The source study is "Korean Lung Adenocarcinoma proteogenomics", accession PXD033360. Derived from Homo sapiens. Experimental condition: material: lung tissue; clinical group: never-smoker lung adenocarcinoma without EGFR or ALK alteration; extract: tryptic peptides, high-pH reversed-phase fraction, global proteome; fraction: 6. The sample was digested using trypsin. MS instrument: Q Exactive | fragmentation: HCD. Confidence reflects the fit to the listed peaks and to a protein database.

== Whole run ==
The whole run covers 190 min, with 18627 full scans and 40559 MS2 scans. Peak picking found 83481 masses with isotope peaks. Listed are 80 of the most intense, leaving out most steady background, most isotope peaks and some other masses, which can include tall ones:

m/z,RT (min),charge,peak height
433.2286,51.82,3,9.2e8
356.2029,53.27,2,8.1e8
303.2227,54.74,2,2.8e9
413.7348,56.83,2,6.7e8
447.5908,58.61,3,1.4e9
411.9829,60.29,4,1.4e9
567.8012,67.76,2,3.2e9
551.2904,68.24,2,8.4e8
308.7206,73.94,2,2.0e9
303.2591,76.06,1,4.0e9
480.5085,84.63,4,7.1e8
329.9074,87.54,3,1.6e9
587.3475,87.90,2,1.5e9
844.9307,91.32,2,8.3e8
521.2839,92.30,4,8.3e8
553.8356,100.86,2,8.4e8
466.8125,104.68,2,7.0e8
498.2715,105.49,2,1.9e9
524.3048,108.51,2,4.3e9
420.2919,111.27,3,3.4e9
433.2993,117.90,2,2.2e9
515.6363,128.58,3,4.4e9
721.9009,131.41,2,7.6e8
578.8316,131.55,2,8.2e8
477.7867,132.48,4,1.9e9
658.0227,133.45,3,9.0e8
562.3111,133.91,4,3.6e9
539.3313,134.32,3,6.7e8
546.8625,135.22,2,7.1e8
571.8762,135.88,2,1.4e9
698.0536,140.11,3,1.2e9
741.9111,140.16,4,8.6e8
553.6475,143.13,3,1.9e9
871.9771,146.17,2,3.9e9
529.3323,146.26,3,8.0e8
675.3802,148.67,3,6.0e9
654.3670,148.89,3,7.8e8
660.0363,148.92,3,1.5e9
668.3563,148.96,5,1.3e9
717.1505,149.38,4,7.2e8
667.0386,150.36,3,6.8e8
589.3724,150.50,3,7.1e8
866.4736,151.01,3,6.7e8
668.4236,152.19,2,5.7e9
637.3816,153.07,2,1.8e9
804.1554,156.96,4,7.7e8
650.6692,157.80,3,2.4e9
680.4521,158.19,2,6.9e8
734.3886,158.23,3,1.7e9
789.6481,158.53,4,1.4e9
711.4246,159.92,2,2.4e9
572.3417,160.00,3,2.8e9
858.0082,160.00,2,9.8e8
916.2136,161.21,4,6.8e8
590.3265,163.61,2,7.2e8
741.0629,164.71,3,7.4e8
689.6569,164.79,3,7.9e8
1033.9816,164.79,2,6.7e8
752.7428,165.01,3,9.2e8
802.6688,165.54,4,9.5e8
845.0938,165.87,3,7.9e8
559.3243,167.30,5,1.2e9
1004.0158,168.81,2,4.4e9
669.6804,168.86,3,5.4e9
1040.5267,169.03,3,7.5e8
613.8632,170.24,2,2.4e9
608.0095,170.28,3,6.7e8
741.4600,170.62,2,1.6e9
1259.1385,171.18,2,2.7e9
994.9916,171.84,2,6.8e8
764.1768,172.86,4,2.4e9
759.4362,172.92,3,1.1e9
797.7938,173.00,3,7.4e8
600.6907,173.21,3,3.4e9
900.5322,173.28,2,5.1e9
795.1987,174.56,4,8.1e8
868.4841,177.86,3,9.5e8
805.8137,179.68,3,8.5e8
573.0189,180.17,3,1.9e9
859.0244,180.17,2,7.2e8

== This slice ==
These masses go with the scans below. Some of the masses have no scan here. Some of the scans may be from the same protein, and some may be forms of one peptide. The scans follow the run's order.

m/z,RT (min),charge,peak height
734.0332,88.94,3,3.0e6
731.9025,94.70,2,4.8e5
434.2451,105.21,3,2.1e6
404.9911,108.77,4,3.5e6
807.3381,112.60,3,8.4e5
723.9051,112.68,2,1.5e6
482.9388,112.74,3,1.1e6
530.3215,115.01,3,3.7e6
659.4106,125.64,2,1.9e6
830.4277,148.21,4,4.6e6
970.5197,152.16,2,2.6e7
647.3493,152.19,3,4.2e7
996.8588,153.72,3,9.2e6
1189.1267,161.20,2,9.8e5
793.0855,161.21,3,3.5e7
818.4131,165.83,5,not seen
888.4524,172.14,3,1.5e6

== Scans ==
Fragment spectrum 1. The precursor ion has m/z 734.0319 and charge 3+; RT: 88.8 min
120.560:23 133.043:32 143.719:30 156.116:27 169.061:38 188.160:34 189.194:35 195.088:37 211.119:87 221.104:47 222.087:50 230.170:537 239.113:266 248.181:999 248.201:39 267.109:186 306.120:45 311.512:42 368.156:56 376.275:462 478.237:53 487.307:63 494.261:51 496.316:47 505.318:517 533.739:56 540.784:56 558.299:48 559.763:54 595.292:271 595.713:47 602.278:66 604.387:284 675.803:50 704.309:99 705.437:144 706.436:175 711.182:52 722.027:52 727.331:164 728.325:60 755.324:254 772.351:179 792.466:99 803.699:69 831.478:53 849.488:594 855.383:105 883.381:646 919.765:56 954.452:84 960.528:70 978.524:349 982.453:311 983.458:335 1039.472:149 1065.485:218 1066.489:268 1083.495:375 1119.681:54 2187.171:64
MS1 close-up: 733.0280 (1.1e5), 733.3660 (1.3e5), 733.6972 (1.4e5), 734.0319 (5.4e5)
Top candidate: [TMT6plex]-SYSC[Carbamidomethyl]QVMHEGSTVEK[TMT6plex]
Confidence: 0.99
What each peak is: 376.275 (y1), 505.318 (y2), 604.387 (y3), 705.437 (y4), 792.466 (y5), 849.488 (y6), 978.524 (y7), 558.299 (y8 2+), 727.331 (b4), 855.383 (b5), 954.452 (b6), 487.307 (y2-H2O), 831.478 (y6-H2O), 960.528 (y7-H2O), 133.043 (imm. C(cam)), 230.170 (intact tag)

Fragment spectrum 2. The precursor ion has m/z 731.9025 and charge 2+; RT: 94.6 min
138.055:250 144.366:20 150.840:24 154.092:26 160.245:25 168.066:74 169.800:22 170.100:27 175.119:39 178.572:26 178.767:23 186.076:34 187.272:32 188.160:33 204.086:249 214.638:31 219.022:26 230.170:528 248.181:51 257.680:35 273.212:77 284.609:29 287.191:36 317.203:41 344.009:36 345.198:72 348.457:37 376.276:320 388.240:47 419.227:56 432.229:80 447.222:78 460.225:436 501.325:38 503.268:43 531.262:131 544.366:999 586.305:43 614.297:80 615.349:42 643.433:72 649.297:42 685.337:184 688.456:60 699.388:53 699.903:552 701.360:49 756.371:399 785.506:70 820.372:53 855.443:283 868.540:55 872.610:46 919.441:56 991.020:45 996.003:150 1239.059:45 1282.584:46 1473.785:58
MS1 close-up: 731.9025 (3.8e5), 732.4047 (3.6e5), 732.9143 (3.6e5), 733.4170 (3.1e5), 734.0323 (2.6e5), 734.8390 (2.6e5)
Top candidate: [TMT6plex]-DDAM[Oxidation]AAVPAK[TMT6plex]
Confidence: 0.99
What each peak is: 376.276 (y1), 544.366 (y3), 643.433 (y4), 785.506 (y6), 345.198 (b1), 460.225 (b2), 531.262 (b3), 820.372 (b6), 919.441 (b7), 868.540 (y7-CH4SO), 614.297 (b4-CH4SO), 685.337 (b5-CH4SO), 756.371 (b6-CH4SO), 855.443 (b7-CH4SO), 317.203 (a1), 432.229 (a2), 503.268 (a3), 699.903 (precursor-CH4SO 2+), 230.170 (intact tag)

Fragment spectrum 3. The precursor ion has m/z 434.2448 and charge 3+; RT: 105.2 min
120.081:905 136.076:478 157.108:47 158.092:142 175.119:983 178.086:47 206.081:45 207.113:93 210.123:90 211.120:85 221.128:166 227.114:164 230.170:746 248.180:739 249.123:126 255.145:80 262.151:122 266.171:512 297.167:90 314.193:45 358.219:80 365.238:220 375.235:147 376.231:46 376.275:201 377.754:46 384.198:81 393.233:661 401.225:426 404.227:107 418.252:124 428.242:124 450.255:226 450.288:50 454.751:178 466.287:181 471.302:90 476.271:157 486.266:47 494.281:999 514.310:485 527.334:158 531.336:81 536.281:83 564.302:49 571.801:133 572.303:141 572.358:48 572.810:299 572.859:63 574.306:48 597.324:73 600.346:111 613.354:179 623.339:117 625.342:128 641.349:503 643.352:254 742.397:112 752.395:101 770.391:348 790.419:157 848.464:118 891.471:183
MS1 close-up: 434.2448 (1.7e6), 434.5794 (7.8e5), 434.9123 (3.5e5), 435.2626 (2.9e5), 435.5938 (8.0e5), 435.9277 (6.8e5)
Top candidate: [TMT6plex]-YTFELSRR
Confidence: 0.99
What each peak is: 175.119 (y1), 418.252 (y3), 531.336 (y4), 266.171 (y4 2+), 404.227 (y6 2+), 454.751 (y7 2+), 393.233 (b1), 494.281 (b2), 641.349 (b3), 770.391 (b4), 157.108 (y1-H2O), 158.092 (y1-NH3), 314.193 (y2-NH3), 401.225 (y3-NH3), 514.310 (y4-NH3), 643.352 (y5-NH3), 790.419 (y6-NH3), 891.471 (y7-NH3), 476.271 (b2-H2O), 623.339 (b3-H2O), 365.238 (a1), 466.287 (a2), 613.354 (a3), 742.397 (a4), 428.242 (precursor-H2O 3+), 221.128 (int(TF-CO)), 249.123 (int(TF)), 486.266 (int(ELSR)), 120.081 (imm. F), 136.076 (imm. Y), 230.170 (intact tag)

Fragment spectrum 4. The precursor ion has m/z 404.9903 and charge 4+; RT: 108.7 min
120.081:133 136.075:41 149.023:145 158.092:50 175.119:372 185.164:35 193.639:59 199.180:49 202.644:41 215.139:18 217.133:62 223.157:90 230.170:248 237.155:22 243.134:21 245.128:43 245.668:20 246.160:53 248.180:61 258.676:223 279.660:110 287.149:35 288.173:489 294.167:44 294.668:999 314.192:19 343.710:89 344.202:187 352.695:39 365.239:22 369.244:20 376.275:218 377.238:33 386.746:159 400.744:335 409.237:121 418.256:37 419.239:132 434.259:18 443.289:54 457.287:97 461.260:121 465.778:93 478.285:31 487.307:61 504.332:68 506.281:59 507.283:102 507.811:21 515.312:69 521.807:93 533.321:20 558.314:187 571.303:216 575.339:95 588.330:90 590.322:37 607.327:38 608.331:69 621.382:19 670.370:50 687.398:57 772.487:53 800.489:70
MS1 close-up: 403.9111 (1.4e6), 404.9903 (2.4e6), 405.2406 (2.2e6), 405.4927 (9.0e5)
Top candidate: [TMT6plex]-RSDVLLEPFRR
Confidence: 0.99
What each peak is: 175.119 (y1), 478.285 (y3), 575.339 (y4), 288.173 (y4 2+), 352.695 (y5 2+), 409.237 (y6 2+), 465.778 (y7 2+), 515.312 (y8 2+), 193.639 (b1 2+), 237.155 (b2 2+), 588.330 (b3), 294.668 (b3 2+), 687.398 (b4), 344.202 (b4 2+), 400.744 (b5 2+), 457.287 (b6 2+), 521.807 (b7 2+), 158.092 (y1-NH3), 314.192 (y2-NH3), 461.260 (y3-NH3), 558.314 (y4-NH3), 279.660 (y4-NH3 2+), 571.303 (b3-NH3), 670.370 (b4-NH3), 215.139 (int(LE-CO)), 217.133 (int(PF-CO)), 243.134 (int(LE)), 245.128 (int(PF)), 120.081 (imm. F), 230.170 (intact tag)

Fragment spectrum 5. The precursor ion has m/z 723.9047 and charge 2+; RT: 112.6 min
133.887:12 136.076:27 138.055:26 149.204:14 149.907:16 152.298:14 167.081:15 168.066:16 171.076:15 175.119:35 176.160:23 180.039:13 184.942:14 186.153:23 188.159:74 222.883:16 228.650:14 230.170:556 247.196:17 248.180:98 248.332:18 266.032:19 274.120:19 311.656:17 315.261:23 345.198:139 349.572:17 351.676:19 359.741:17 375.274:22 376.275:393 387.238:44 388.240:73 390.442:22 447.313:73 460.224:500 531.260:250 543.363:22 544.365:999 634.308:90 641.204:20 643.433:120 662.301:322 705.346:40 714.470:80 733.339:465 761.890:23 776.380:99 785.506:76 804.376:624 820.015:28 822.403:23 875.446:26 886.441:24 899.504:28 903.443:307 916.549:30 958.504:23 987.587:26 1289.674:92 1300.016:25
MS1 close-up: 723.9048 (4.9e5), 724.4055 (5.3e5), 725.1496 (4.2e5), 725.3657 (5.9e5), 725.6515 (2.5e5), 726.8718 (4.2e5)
Relative to scan 2, the neutral mass is about 16.00 Da lighter. The peaks in common include scan 2's b1, b2, b3, y1, y3, y4 and y6. Shifted by that mass: that scan's b6 to 804.376, b7 to 903.443.
Top candidate: [TMT6plex]-DDAMAAVPAK[TMT6plex]
Confidence: 0.99
What each peak is: 376.275 (y1), 447.313 (y2), 544.365 (y3), 643.433 (y4), 714.470 (y5), 785.506 (y6), 916.549 (y7), 987.587 (y8), 345.198 (b1), 460.224 (b2), 531.260 (b3), 662.301 (b4), 733.339 (b5), 804.376 (b6), 903.443 (b7), 634.308 (a4), 705.346 (a5), 776.380 (a6), 875.446 (a7), 274.120 (int(AMA)), 230.170 (intact tag)

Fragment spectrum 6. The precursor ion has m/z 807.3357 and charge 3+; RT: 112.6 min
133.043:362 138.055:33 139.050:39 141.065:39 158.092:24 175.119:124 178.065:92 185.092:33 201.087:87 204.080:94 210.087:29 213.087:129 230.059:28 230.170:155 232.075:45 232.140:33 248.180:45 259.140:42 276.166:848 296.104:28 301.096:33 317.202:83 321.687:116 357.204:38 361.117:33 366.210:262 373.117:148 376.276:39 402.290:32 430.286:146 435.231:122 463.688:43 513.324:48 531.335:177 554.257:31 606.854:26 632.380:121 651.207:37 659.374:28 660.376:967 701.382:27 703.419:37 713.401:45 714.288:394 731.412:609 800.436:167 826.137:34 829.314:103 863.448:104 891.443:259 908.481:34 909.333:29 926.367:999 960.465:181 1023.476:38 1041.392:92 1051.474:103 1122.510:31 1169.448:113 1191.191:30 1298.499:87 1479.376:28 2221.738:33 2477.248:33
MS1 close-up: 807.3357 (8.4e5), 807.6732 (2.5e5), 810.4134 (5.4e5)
Top candidate: [TMT6plex]-SLTEAC[Carbamidomethyl]C[Carbamidomethyl]AEGADPDC[Carbamidomethyl]YDTR
Confidence: 0.99
What each peak is: 175.119 (y1), 276.166 (y2), 554.257 (y4), 714.288 (y5), 829.314 (y6), 926.367 (y7), 463.688 (y7 2+), 1041.392 (y8), 1169.448 (y10), 1298.499 (y11), 317.202 (b1), 430.286 (b2), 531.335 (b3), 660.376 (b4), 731.412 (b5), 891.443 (b6), 1051.474 (b7), 1122.510 (b8), 158.092 (y1-NH3), 259.140 (y2-NH3), 909.333 (y7-NH3), 513.324 (b3-H2O), 713.401 (b5-H2O), 402.290 (a2), 632.380 (a4), 703.419 (a5), 863.448 (a6), 1023.476 (a7), 185.092 (int(DP-CO)), 201.087 (int(EA)), 204.080 (int(AC[Carbamidomethyl]-CO)), 213.087 (int(DP)), 232.075 (int(AC[Carbamidomethyl])), 361.117 (int(EAC[Carbamidomethyl])), 373.117 (int(PDC[Carbamidomethyl])), 651.207 (int(PDC[Carbamidomethyl]YD)), 133.043 (imm. C(cam)), 230.170 (intact tag)

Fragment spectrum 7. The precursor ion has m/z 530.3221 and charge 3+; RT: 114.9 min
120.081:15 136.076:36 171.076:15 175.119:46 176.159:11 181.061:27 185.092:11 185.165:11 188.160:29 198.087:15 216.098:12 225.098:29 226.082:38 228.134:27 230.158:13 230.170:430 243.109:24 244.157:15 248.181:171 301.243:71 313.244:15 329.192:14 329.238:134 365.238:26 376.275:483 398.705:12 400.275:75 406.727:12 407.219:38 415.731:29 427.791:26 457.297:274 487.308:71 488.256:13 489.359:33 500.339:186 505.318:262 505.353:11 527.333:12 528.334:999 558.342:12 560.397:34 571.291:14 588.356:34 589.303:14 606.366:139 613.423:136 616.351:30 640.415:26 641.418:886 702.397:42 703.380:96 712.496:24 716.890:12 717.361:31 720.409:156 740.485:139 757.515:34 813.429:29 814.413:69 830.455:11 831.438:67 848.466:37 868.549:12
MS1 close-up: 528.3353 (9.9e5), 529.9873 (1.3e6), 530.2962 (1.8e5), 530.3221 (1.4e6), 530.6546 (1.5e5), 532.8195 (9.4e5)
Top candidate: [TMT6plex]-VAGALVQNTEK[TMT6plex] with an M+1 precursor
Confidence: 0.99
What each peak is: 376.275 (y1), 505.318 (y2), 606.366 (y3), 720.409 (y4), 848.466 (y5), 329.238 (b1), 400.275 (b2), 457.297 (b3), 528.334 (b4), 641.418 (b5), 740.485 (b6), 868.549 (b7), 487.308 (y2-H2O), 244.157 (y2-H2O 2+), 588.356 (y3-H2O), 702.397 (y4-H2O), 703.380 (y4-NH3), 830.455 (y5-H2O), 831.438 (y5-NH3), 415.731 (y5-H2O 2+), 301.243 (a1), 500.339 (a4), 613.423 (a5), 712.496 (a6), 198.087 (int(NT-H2O)), 216.098 (int(NT)), 228.134 (int(VQ)), 243.109 (int(QN)), 230.170 (intact tag)

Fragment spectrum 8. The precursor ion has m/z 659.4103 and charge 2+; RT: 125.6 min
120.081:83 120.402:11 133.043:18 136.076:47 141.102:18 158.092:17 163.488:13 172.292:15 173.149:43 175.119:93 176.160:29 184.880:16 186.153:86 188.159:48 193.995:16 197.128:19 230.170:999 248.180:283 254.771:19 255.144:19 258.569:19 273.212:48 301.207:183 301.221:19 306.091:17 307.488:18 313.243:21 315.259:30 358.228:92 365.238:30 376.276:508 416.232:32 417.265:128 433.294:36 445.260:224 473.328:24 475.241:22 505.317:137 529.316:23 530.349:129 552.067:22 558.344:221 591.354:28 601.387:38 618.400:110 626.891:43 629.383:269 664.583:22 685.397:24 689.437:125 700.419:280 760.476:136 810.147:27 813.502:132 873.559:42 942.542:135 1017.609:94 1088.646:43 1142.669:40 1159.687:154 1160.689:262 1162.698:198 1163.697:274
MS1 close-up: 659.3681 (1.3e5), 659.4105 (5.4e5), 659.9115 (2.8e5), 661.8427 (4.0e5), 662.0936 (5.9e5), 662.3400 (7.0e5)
Top candidate: [TMT6plex]-AGSLAALEK[TMT6plex]
Confidence: 0.99
What each peak is: 376.276 (y1), 505.317 (y2), 618.400 (y3), 689.437 (y4), 760.476 (y5), 873.559 (y6), 1017.609 (y8), 301.207 (b1), 358.228 (b2), 445.260 (b3), 558.344 (b4), 629.383 (b5), 700.419 (b6), 813.502 (b7), 942.542 (b8), 273.212 (a1), 417.265 (a3), 530.349 (a4), 601.387 (a5), 230.170 (intact tag)

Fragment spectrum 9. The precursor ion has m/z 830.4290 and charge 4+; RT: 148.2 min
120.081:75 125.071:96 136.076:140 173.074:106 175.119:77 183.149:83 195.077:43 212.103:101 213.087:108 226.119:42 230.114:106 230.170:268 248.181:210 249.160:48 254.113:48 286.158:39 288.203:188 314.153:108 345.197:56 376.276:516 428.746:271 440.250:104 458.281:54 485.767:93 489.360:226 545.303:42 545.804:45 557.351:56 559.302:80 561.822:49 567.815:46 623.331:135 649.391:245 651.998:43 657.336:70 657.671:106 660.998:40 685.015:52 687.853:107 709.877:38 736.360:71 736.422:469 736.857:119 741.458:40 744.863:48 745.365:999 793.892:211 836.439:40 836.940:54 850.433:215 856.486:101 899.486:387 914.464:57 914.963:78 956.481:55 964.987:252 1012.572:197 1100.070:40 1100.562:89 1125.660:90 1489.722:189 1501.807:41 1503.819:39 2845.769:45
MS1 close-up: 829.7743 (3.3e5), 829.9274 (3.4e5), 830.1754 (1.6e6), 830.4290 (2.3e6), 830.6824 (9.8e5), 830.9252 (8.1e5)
Top candidate: [TMT6plex]-RNLQDNFQEDPIQMSM[Oxidation]IIYSC[Carbamidomethyl]LK[TMT6plex] with an M+1 precursor
Confidence: 0.45
Alternatives: [TMT6plex]-RNLQDNFQEDPIQM[Oxidation]SMIIYSC[Carbamidomethyl]LK[TMT6plex] with an M+1 precursor, 0.45
Same sequence; the site is what is uncertain.
What each peak is (first sequence): 376.276 (y1), 489.360 (y2), 649.391 (y3), 736.422 (y4), 899.486 (y5), 1012.572 (y6), 1125.660 (y7), 741.458 (b4), 856.486 (b5), 428.746 (b5 2+), 485.767 (b6 2+), 559.302 (b7 2+), 623.331 (b8 2+), 687.853 (b9 2+), 1489.722 (b10), 745.365 (b10 2+), 793.892 (b11 2+), 850.433 (b12 2+), 914.464 (b13 2+), 1100.562 (b7-NH3), 736.360 (b10-H2O 2+), 736.857 (b10-NH3 2+), 213.087 (int(DP)), 120.081 (imm. F), 136.076 (imm. Y), 230.170 (intact tag), 914.963 (b13 2+ iso1)

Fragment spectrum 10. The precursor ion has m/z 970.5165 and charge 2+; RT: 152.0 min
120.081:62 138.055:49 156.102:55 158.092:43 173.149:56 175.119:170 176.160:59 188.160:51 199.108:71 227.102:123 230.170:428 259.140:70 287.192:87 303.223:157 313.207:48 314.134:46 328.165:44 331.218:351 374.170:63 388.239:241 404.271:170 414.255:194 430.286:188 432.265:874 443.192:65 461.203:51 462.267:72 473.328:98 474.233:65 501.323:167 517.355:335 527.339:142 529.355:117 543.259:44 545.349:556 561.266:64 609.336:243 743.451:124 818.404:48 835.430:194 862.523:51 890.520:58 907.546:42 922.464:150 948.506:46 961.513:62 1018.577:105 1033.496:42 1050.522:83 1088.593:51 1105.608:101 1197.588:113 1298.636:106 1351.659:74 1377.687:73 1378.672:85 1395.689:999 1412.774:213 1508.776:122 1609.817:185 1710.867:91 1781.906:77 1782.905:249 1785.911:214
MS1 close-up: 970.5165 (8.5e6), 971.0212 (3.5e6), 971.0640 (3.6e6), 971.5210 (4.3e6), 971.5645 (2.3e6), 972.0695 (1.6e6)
Top candidate: [TMT6plex]-TTLPTFQSPEFSVTR
Confidence: 0.99
What each peak is: 175.119 (y1), 462.267 (y4), 609.336 (y5), 835.430 (y7), 922.464 (y8), 1050.522 (y9), 1197.588 (y10), 1298.636 (y11), 1395.689 (y12), 1508.776 (y13), 1609.817 (y14), 331.218 (b1), 432.265 (b2), 545.349 (b3), 743.451 (b5), 890.520 (b6), 1018.577 (b7), 1105.608 (b8), 158.092 (y1-NH3), 259.140 (y2-NH3), 818.404 (y7-NH3), 1033.496 (y9-NH3), 1377.687 (y12-H2O), 1378.672 (y12-NH3), 414.255 (b2-H2O), 527.339 (b3-H2O), 303.223 (a1), 404.271 (a2), 517.355 (a3), 862.523 (a6), 961.513 (precursor-H2O 2+), 199.108 (int(PT)), 227.102 (int(PE)), 314.134 (int(SPE)), 374.170 (int(PEF)), 461.203 (int(SPEF)), 474.233 (int(PTFQ)), 561.266 (int(PTFQS)), 120.081 (imm. F), 230.170 (intact tag)

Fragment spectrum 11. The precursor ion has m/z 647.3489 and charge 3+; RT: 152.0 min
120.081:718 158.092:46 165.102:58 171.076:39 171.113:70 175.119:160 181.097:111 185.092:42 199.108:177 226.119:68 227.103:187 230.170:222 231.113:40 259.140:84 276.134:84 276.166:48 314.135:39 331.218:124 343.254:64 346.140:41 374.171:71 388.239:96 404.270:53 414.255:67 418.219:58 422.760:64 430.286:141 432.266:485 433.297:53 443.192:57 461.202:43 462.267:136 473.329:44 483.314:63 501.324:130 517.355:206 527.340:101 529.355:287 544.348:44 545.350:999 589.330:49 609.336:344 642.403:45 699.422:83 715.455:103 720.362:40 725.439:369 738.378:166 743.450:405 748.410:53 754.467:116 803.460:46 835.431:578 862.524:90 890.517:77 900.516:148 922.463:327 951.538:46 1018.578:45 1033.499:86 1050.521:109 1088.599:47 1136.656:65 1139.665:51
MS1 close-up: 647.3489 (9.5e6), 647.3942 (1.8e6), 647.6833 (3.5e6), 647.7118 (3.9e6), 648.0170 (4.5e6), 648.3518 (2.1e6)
The same neutral mass as scan 10, at another charge and at about the same time. The peaks in common include scan 10's b6, b7, y1, y4, y5, y7, y8 and y9.
Top candidate: [TMT6plex]-TTLPTFQSPEFSVTR
Confidence: 0.99
What each peak is: 175.119 (y1), 276.166 (y2), 462.267 (y4), 609.336 (y5), 738.378 (y6), 835.431 (y7), 418.219 (y7 2+), 922.463 (y8), 1050.521 (y9), 331.218 (b1), 432.266 (b2), 545.350 (b3), 642.403 (b4), 743.450 (b5), 890.517 (b6), 1018.578 (b7), 158.092 (y1-NH3), 259.140 (y2-NH3), 720.362 (y6-H2O), 1033.499 (y9-NH3), 414.255 (b2-H2O), 527.340 (b3-H2O), 725.439 (b5-H2O), 404.270 (a2), 517.355 (a3), 715.455 (a5), 862.524 (a6), 171.113 (int(PT-CO)), 181.097 (int(PT-H2O)), 185.092 (int(SP)), 199.108 (int(PT)), 227.103 (int(PE)), 276.134 (int(FQ)), 314.135 (int(SPE)), 374.171 (int(PEF)), 461.202 (int(SPEF)), 120.081 (imm. F), 230.170 (intact tag)

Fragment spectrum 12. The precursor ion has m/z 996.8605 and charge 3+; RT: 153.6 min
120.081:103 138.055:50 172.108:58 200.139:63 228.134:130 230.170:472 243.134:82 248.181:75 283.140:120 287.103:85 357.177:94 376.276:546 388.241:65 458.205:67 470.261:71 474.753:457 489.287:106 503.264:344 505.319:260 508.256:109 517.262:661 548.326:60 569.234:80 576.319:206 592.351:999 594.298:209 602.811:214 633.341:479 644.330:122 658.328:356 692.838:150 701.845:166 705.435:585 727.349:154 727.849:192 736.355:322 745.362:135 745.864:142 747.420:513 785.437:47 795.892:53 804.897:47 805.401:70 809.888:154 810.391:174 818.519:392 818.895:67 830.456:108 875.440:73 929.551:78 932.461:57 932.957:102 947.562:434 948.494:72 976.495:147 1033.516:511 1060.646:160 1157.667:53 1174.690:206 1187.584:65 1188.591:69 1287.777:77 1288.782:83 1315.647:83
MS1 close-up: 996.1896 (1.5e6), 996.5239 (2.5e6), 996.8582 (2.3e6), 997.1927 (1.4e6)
Top candidate: [TMT6plex]-GTTSGPM[Oxidation]YGPGQSSFLNIELISEK[TMT6plex] with an M+1 precursor
Confidence: 0.55
Alternatives: [TMT6plex]-GTTSGPMYGP[Oxidation]GQSSFLNIELISEK[TMT6plex] with an M+1 precursor, 0.30
Same sequence; the site is what is uncertain.
What each peak is (first sequence): 376.276 (y1), 505.319 (y2), 592.351 (y3), 705.435 (y4), 818.519 (y5), 947.562 (y6), 1060.646 (y7), 1174.690 (y8), 1287.777 (y9), 388.241 (b2), 489.287 (b3), 576.319 (b4), 633.341 (b5), 929.551 (y6-H2O), 1157.667 (y8-NH3), 976.495 (b8-CH4SO), 1033.516 (b9-CH4SO), 1187.584 (b11-CH4SO), 1315.647 (b12-CH4SO), 548.326 (a4), 283.140 (int(PGQ)), 357.177 (int(NIE)), 470.261 (int(LNIE)), 120.081 (imm. F), 230.170 (intact tag), 1188.591 (b11-CH4SO iso1), 1288.782 (y9 iso1)

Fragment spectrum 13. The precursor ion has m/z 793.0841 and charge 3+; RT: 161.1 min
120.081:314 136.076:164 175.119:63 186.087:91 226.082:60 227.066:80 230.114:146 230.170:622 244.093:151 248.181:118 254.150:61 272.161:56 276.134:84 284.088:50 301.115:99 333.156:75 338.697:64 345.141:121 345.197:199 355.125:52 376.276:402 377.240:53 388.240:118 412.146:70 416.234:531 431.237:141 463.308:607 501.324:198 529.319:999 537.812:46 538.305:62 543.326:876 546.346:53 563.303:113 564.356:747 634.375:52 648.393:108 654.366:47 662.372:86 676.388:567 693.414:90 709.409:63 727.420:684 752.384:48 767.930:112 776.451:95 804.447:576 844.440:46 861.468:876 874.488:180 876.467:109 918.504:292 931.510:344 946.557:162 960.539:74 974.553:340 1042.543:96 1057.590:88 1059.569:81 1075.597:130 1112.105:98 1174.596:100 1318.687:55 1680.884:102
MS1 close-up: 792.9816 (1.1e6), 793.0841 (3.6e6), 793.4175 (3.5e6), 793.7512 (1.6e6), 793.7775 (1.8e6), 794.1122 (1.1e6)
Top candidate: [TMT6plex]-DAIFQGLTQDQGFYTSK[TMT6plex]
Confidence: 0.99
What each peak is: 376.276 (y1), 463.308 (y2), 564.356 (y3), 727.420 (y4), 874.488 (y5), 931.510 (y6), 1059.569 (y7), 1174.596 (y8), 345.197 (b1), 416.234 (b2), 529.319 (b3), 676.388 (b4), 804.447 (b5), 861.468 (b6), 974.553 (b7), 1075.597 (b8), 1318.687 (b10), 546.346 (y3-H2O), 709.409 (y4-H2O), 1042.543 (y7-NH3), 844.440 (b6-NH3), 1057.590 (b8-H2O), 388.240 (a2), 501.324 (a3), 648.393 (a4), 776.451 (a5), 946.557 (a7), 186.087 (int(QG)), 230.114 (int(TQ)), 244.093 (int(QD)), 254.150 (int(GLT-H2O)), 272.161 (int(GLT)), 276.134 (int(FQ)), 301.115 (int(DQG)), 333.156 (int(FQG)), 345.141 (int(TQD)), 120.081 (imm. F), 136.076 (imm. Y), 230.170 (intact tag)

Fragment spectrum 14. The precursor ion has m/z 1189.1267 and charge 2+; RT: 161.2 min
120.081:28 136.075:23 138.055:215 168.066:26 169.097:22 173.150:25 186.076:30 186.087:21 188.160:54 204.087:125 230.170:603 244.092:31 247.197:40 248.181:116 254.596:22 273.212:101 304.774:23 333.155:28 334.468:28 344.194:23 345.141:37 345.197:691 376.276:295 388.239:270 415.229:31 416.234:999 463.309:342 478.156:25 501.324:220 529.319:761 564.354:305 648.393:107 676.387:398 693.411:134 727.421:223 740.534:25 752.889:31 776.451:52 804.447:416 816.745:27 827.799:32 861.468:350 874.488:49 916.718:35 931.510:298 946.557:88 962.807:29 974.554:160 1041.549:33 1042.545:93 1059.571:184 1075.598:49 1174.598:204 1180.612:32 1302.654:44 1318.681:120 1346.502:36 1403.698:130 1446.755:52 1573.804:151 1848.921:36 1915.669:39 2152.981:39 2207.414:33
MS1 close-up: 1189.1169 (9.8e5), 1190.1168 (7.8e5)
Same neutral mass as scan 13, at another charge and at about the same time. Recurring here: scan 13's y1, y2, y3, y4, y5, y6, y7 and y8.
Top candidate: [TMT6plex]-DAIFQGLTQDQGFYTSK[TMT6plex]
Confidence: 0.99
What each peak is: 376.276 (y1), 463.309 (y2), 564.354 (y3), 727.421 (y4), 874.488 (y5), 931.510 (y6), 1059.571 (y7), 1174.598 (y8), 1302.654 (y9), 1403.698 (y10), 1573.804 (y12), 1848.921 (y14), 345.197 (b1), 416.234 (b2), 529.319 (b3), 676.387 (b4), 804.447 (b5), 861.468 (b6), 974.554 (b7), 1075.598 (b8), 1318.681 (b10), 1446.755 (b11), 1041.549 (y7-H2O), 1042.545 (y7-NH3), 388.239 (a2), 501.324 (a3), 648.393 (a4), 776.451 (a5), 946.557 (a7), 1180.612 (precursor-NH3 2+), 186.087 (int(QG)), 244.092 (int(QD)), 333.155 (int(FQG)), 345.141 (int(TQD)), 120.081 (imm. F), 136.075 (imm. Y), 230.170 (intact tag)

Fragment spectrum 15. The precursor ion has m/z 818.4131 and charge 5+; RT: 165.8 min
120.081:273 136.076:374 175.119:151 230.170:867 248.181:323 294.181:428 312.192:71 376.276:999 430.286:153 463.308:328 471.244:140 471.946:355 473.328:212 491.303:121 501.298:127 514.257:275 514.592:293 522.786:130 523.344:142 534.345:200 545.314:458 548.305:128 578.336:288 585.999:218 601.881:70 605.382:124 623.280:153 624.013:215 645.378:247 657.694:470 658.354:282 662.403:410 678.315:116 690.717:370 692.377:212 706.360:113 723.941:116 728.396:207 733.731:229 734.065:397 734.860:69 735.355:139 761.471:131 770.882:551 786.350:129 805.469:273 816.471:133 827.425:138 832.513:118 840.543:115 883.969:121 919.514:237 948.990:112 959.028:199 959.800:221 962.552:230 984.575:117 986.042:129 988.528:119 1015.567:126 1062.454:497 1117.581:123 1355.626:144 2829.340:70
Top candidate: [TMT6plex]-RDPFIGEHTEEILEEFGFSREEIYQ[Deamidated]LNSDK[TMT6plex] with an M+1 precursor
Confidence: 0.45
Alternatives: [TMT6plex]-RDPFIGEHTEEILEEFGFSREEIYQLNSDK[TMT6plex] with an M+2 precursor, 0.45
Deamidation and a 13C precursor both add about 1 Da.
What each peak is (first sequence): 376.276 (y1), 491.303 (y2), 578.336 (y3), 692.377 (y4), 501.298 (b2), 522.786 (b7 2+), 706.360 (b10 2+), 471.244 (b10 3+), 770.882 (b11 2+), 514.257 (b11 3+), 827.425 (b12 2+), 883.969 (b13 2+), 959.800 (b22 3+), 728.396 (b4-NH3), 120.081 (imm. F), 136.076 (imm. Y), 230.170 (intact tag), 514.592 (b11 3+ iso1)

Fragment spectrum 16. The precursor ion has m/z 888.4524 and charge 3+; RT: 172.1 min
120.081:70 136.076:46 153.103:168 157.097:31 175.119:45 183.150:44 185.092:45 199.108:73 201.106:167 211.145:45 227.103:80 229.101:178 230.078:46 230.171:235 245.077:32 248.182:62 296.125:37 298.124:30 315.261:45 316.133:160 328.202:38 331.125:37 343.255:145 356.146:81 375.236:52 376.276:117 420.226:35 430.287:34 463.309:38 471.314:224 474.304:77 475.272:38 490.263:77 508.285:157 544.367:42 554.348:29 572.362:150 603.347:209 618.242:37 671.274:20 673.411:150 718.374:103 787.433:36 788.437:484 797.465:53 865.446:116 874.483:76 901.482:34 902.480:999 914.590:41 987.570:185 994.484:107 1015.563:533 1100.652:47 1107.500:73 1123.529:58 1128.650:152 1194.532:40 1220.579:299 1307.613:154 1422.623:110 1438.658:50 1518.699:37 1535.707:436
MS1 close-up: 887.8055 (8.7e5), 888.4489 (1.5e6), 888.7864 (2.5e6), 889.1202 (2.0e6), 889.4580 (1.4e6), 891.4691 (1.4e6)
Top candidate: [TMT6plex]-LQTTDNLLPMSPEEFDEVSRI
Confidence: 0.99
What each peak is: 375.236 (y3), 474.304 (y4), 603.347 (y5), 718.374 (y6), 865.446 (y7), 994.484 (y8), 1123.529 (y9), 1220.579 (y10), 1307.613 (y11), 1438.658 (y12), 1535.707 (y13), 343.255 (b1), 471.314 (b2), 572.362 (b3), 673.411 (b4), 788.437 (b5), 902.480 (b6), 1015.563 (b7), 1128.650 (b8), 554.348 (b3-H2O), 315.261 (a1), 544.367 (a3), 874.483 (a6), 987.570 (a7), 1100.652 (a8), 157.097 (int(SP-CO)), 183.150 (int(LP-CO)), 185.092 (int(SP)), 199.108 (int(PE-CO)), 201.106 (int(PM-CO)), 211.145 (int(LP)), 227.103 (int(PE)), 229.101 (int(PM)), 230.078 (int(DN)), 245.077 (int(DE)), 298.124 (int(PMS-H2O)), 316.133 (int(PMS)), 331.125 (int(TDN)), 356.146 (int(PEE)), 618.242 (int(PEEFD)), 671.274 (int(PMSPEE)), 120.081 (imm. F), 230.171 (intact tag)

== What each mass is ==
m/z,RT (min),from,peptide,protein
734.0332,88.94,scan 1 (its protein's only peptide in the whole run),[TMT6plex]-SYSC[Carbamidomethyl]QVMHEGSTVEK[TMT6plex],IGLL1 (rests on one peptide)
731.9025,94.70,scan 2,[TMT6plex]-DDAM[Oxidation]AAVPAK[TMT6plex],DIAPH1
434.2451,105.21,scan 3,[TMT6plex]-YTFELSRR,GC
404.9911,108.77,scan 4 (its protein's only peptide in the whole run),[TMT6plex]-RSDVLLEPFRR,AMACR (rests on one peptide)
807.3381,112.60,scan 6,[TMT6plex]-SLTEAC[Carbamidomethyl]C[Carbamidomethyl]AEGADPDC[Carbamidomethyl]YDTR,GC
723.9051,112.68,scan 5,[TMT6plex]-DDAMAAVPAK[TMT6plex],DIAPH1
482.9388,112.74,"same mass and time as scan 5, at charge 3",[TMT6plex]-DDAMAAVPAK[TMT6plex],DIAPH1
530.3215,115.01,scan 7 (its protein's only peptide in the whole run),[TMT6plex]-VAGALVQNTEK[TMT6plex] with an M+1 precursor,PPP6R1 (rests on one peptide)
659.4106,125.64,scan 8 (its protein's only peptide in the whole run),[TMT6plex]-AGSLAALEK[TMT6plex],SMTN (rests on one peptide)
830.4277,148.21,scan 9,[TMT6plex]-RNLQDNFQEDPIQMSM[Oxidation]IIYSC[Carbamidomethyl]LK[TMT6plex] with an M+1 precursor (site uncertain),STAT1
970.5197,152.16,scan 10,[TMT6plex]-TTLPTFQSPEFSVTR,SNX5
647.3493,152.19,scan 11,[TMT6plex]-TTLPTFQSPEFSVTR,SNX5
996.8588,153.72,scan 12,[TMT6plex]-GTTSGPM[Oxidation]YGPGQSSFLNIELISEK[TMT6plex] with an M+1 precursor (site uncertain),DPYD
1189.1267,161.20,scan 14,[TMT6plex]-DAIFQGLTQDQGFYTSK[TMT6plex],DPYD
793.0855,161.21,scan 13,[TMT6plex]-DAIFQGLTQDQGFYTSK[TMT6plex],DPYD
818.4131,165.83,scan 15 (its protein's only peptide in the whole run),[TMT6plex]-RDPFIGEHTEEILEEFGFSREEIYQ[Deamidated]LNSDK[TMT6plex] with an M+1 precursor (uncertain),AMACR (rests on one peptide)
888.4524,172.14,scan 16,[TMT6plex]-LQTTDNLLPMSPEEFDEVSRI,STAT1

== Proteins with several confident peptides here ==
- Scans 3 and 6: 2 peptides of Vitamin D-binding protein (GC, P02774). These scans cover residues 69-87 and 346-353 of its 474 residues.
- Scans 4 and 15: 2 peptides of Alpha-methylacyl-CoA racemase (AMACR, Q9UHK6). These scans cover residues 72-82 and 342-371 of its 382 residues.
- Scans 9 and 16: 2 peptides of Signal transducer and activator of transcription 1-alpha/beta (STAT1, P42224). These scans cover residues 88-110 and 717-737 of its 750 residues.
- Scans 12, 13 and 14: 2 peptides of Dihydropyrimidine dehydrogenase [NADP(+)] (DPYD, Q12882). These scans cover residues 291-307 and 593-616 of its 1025 residues.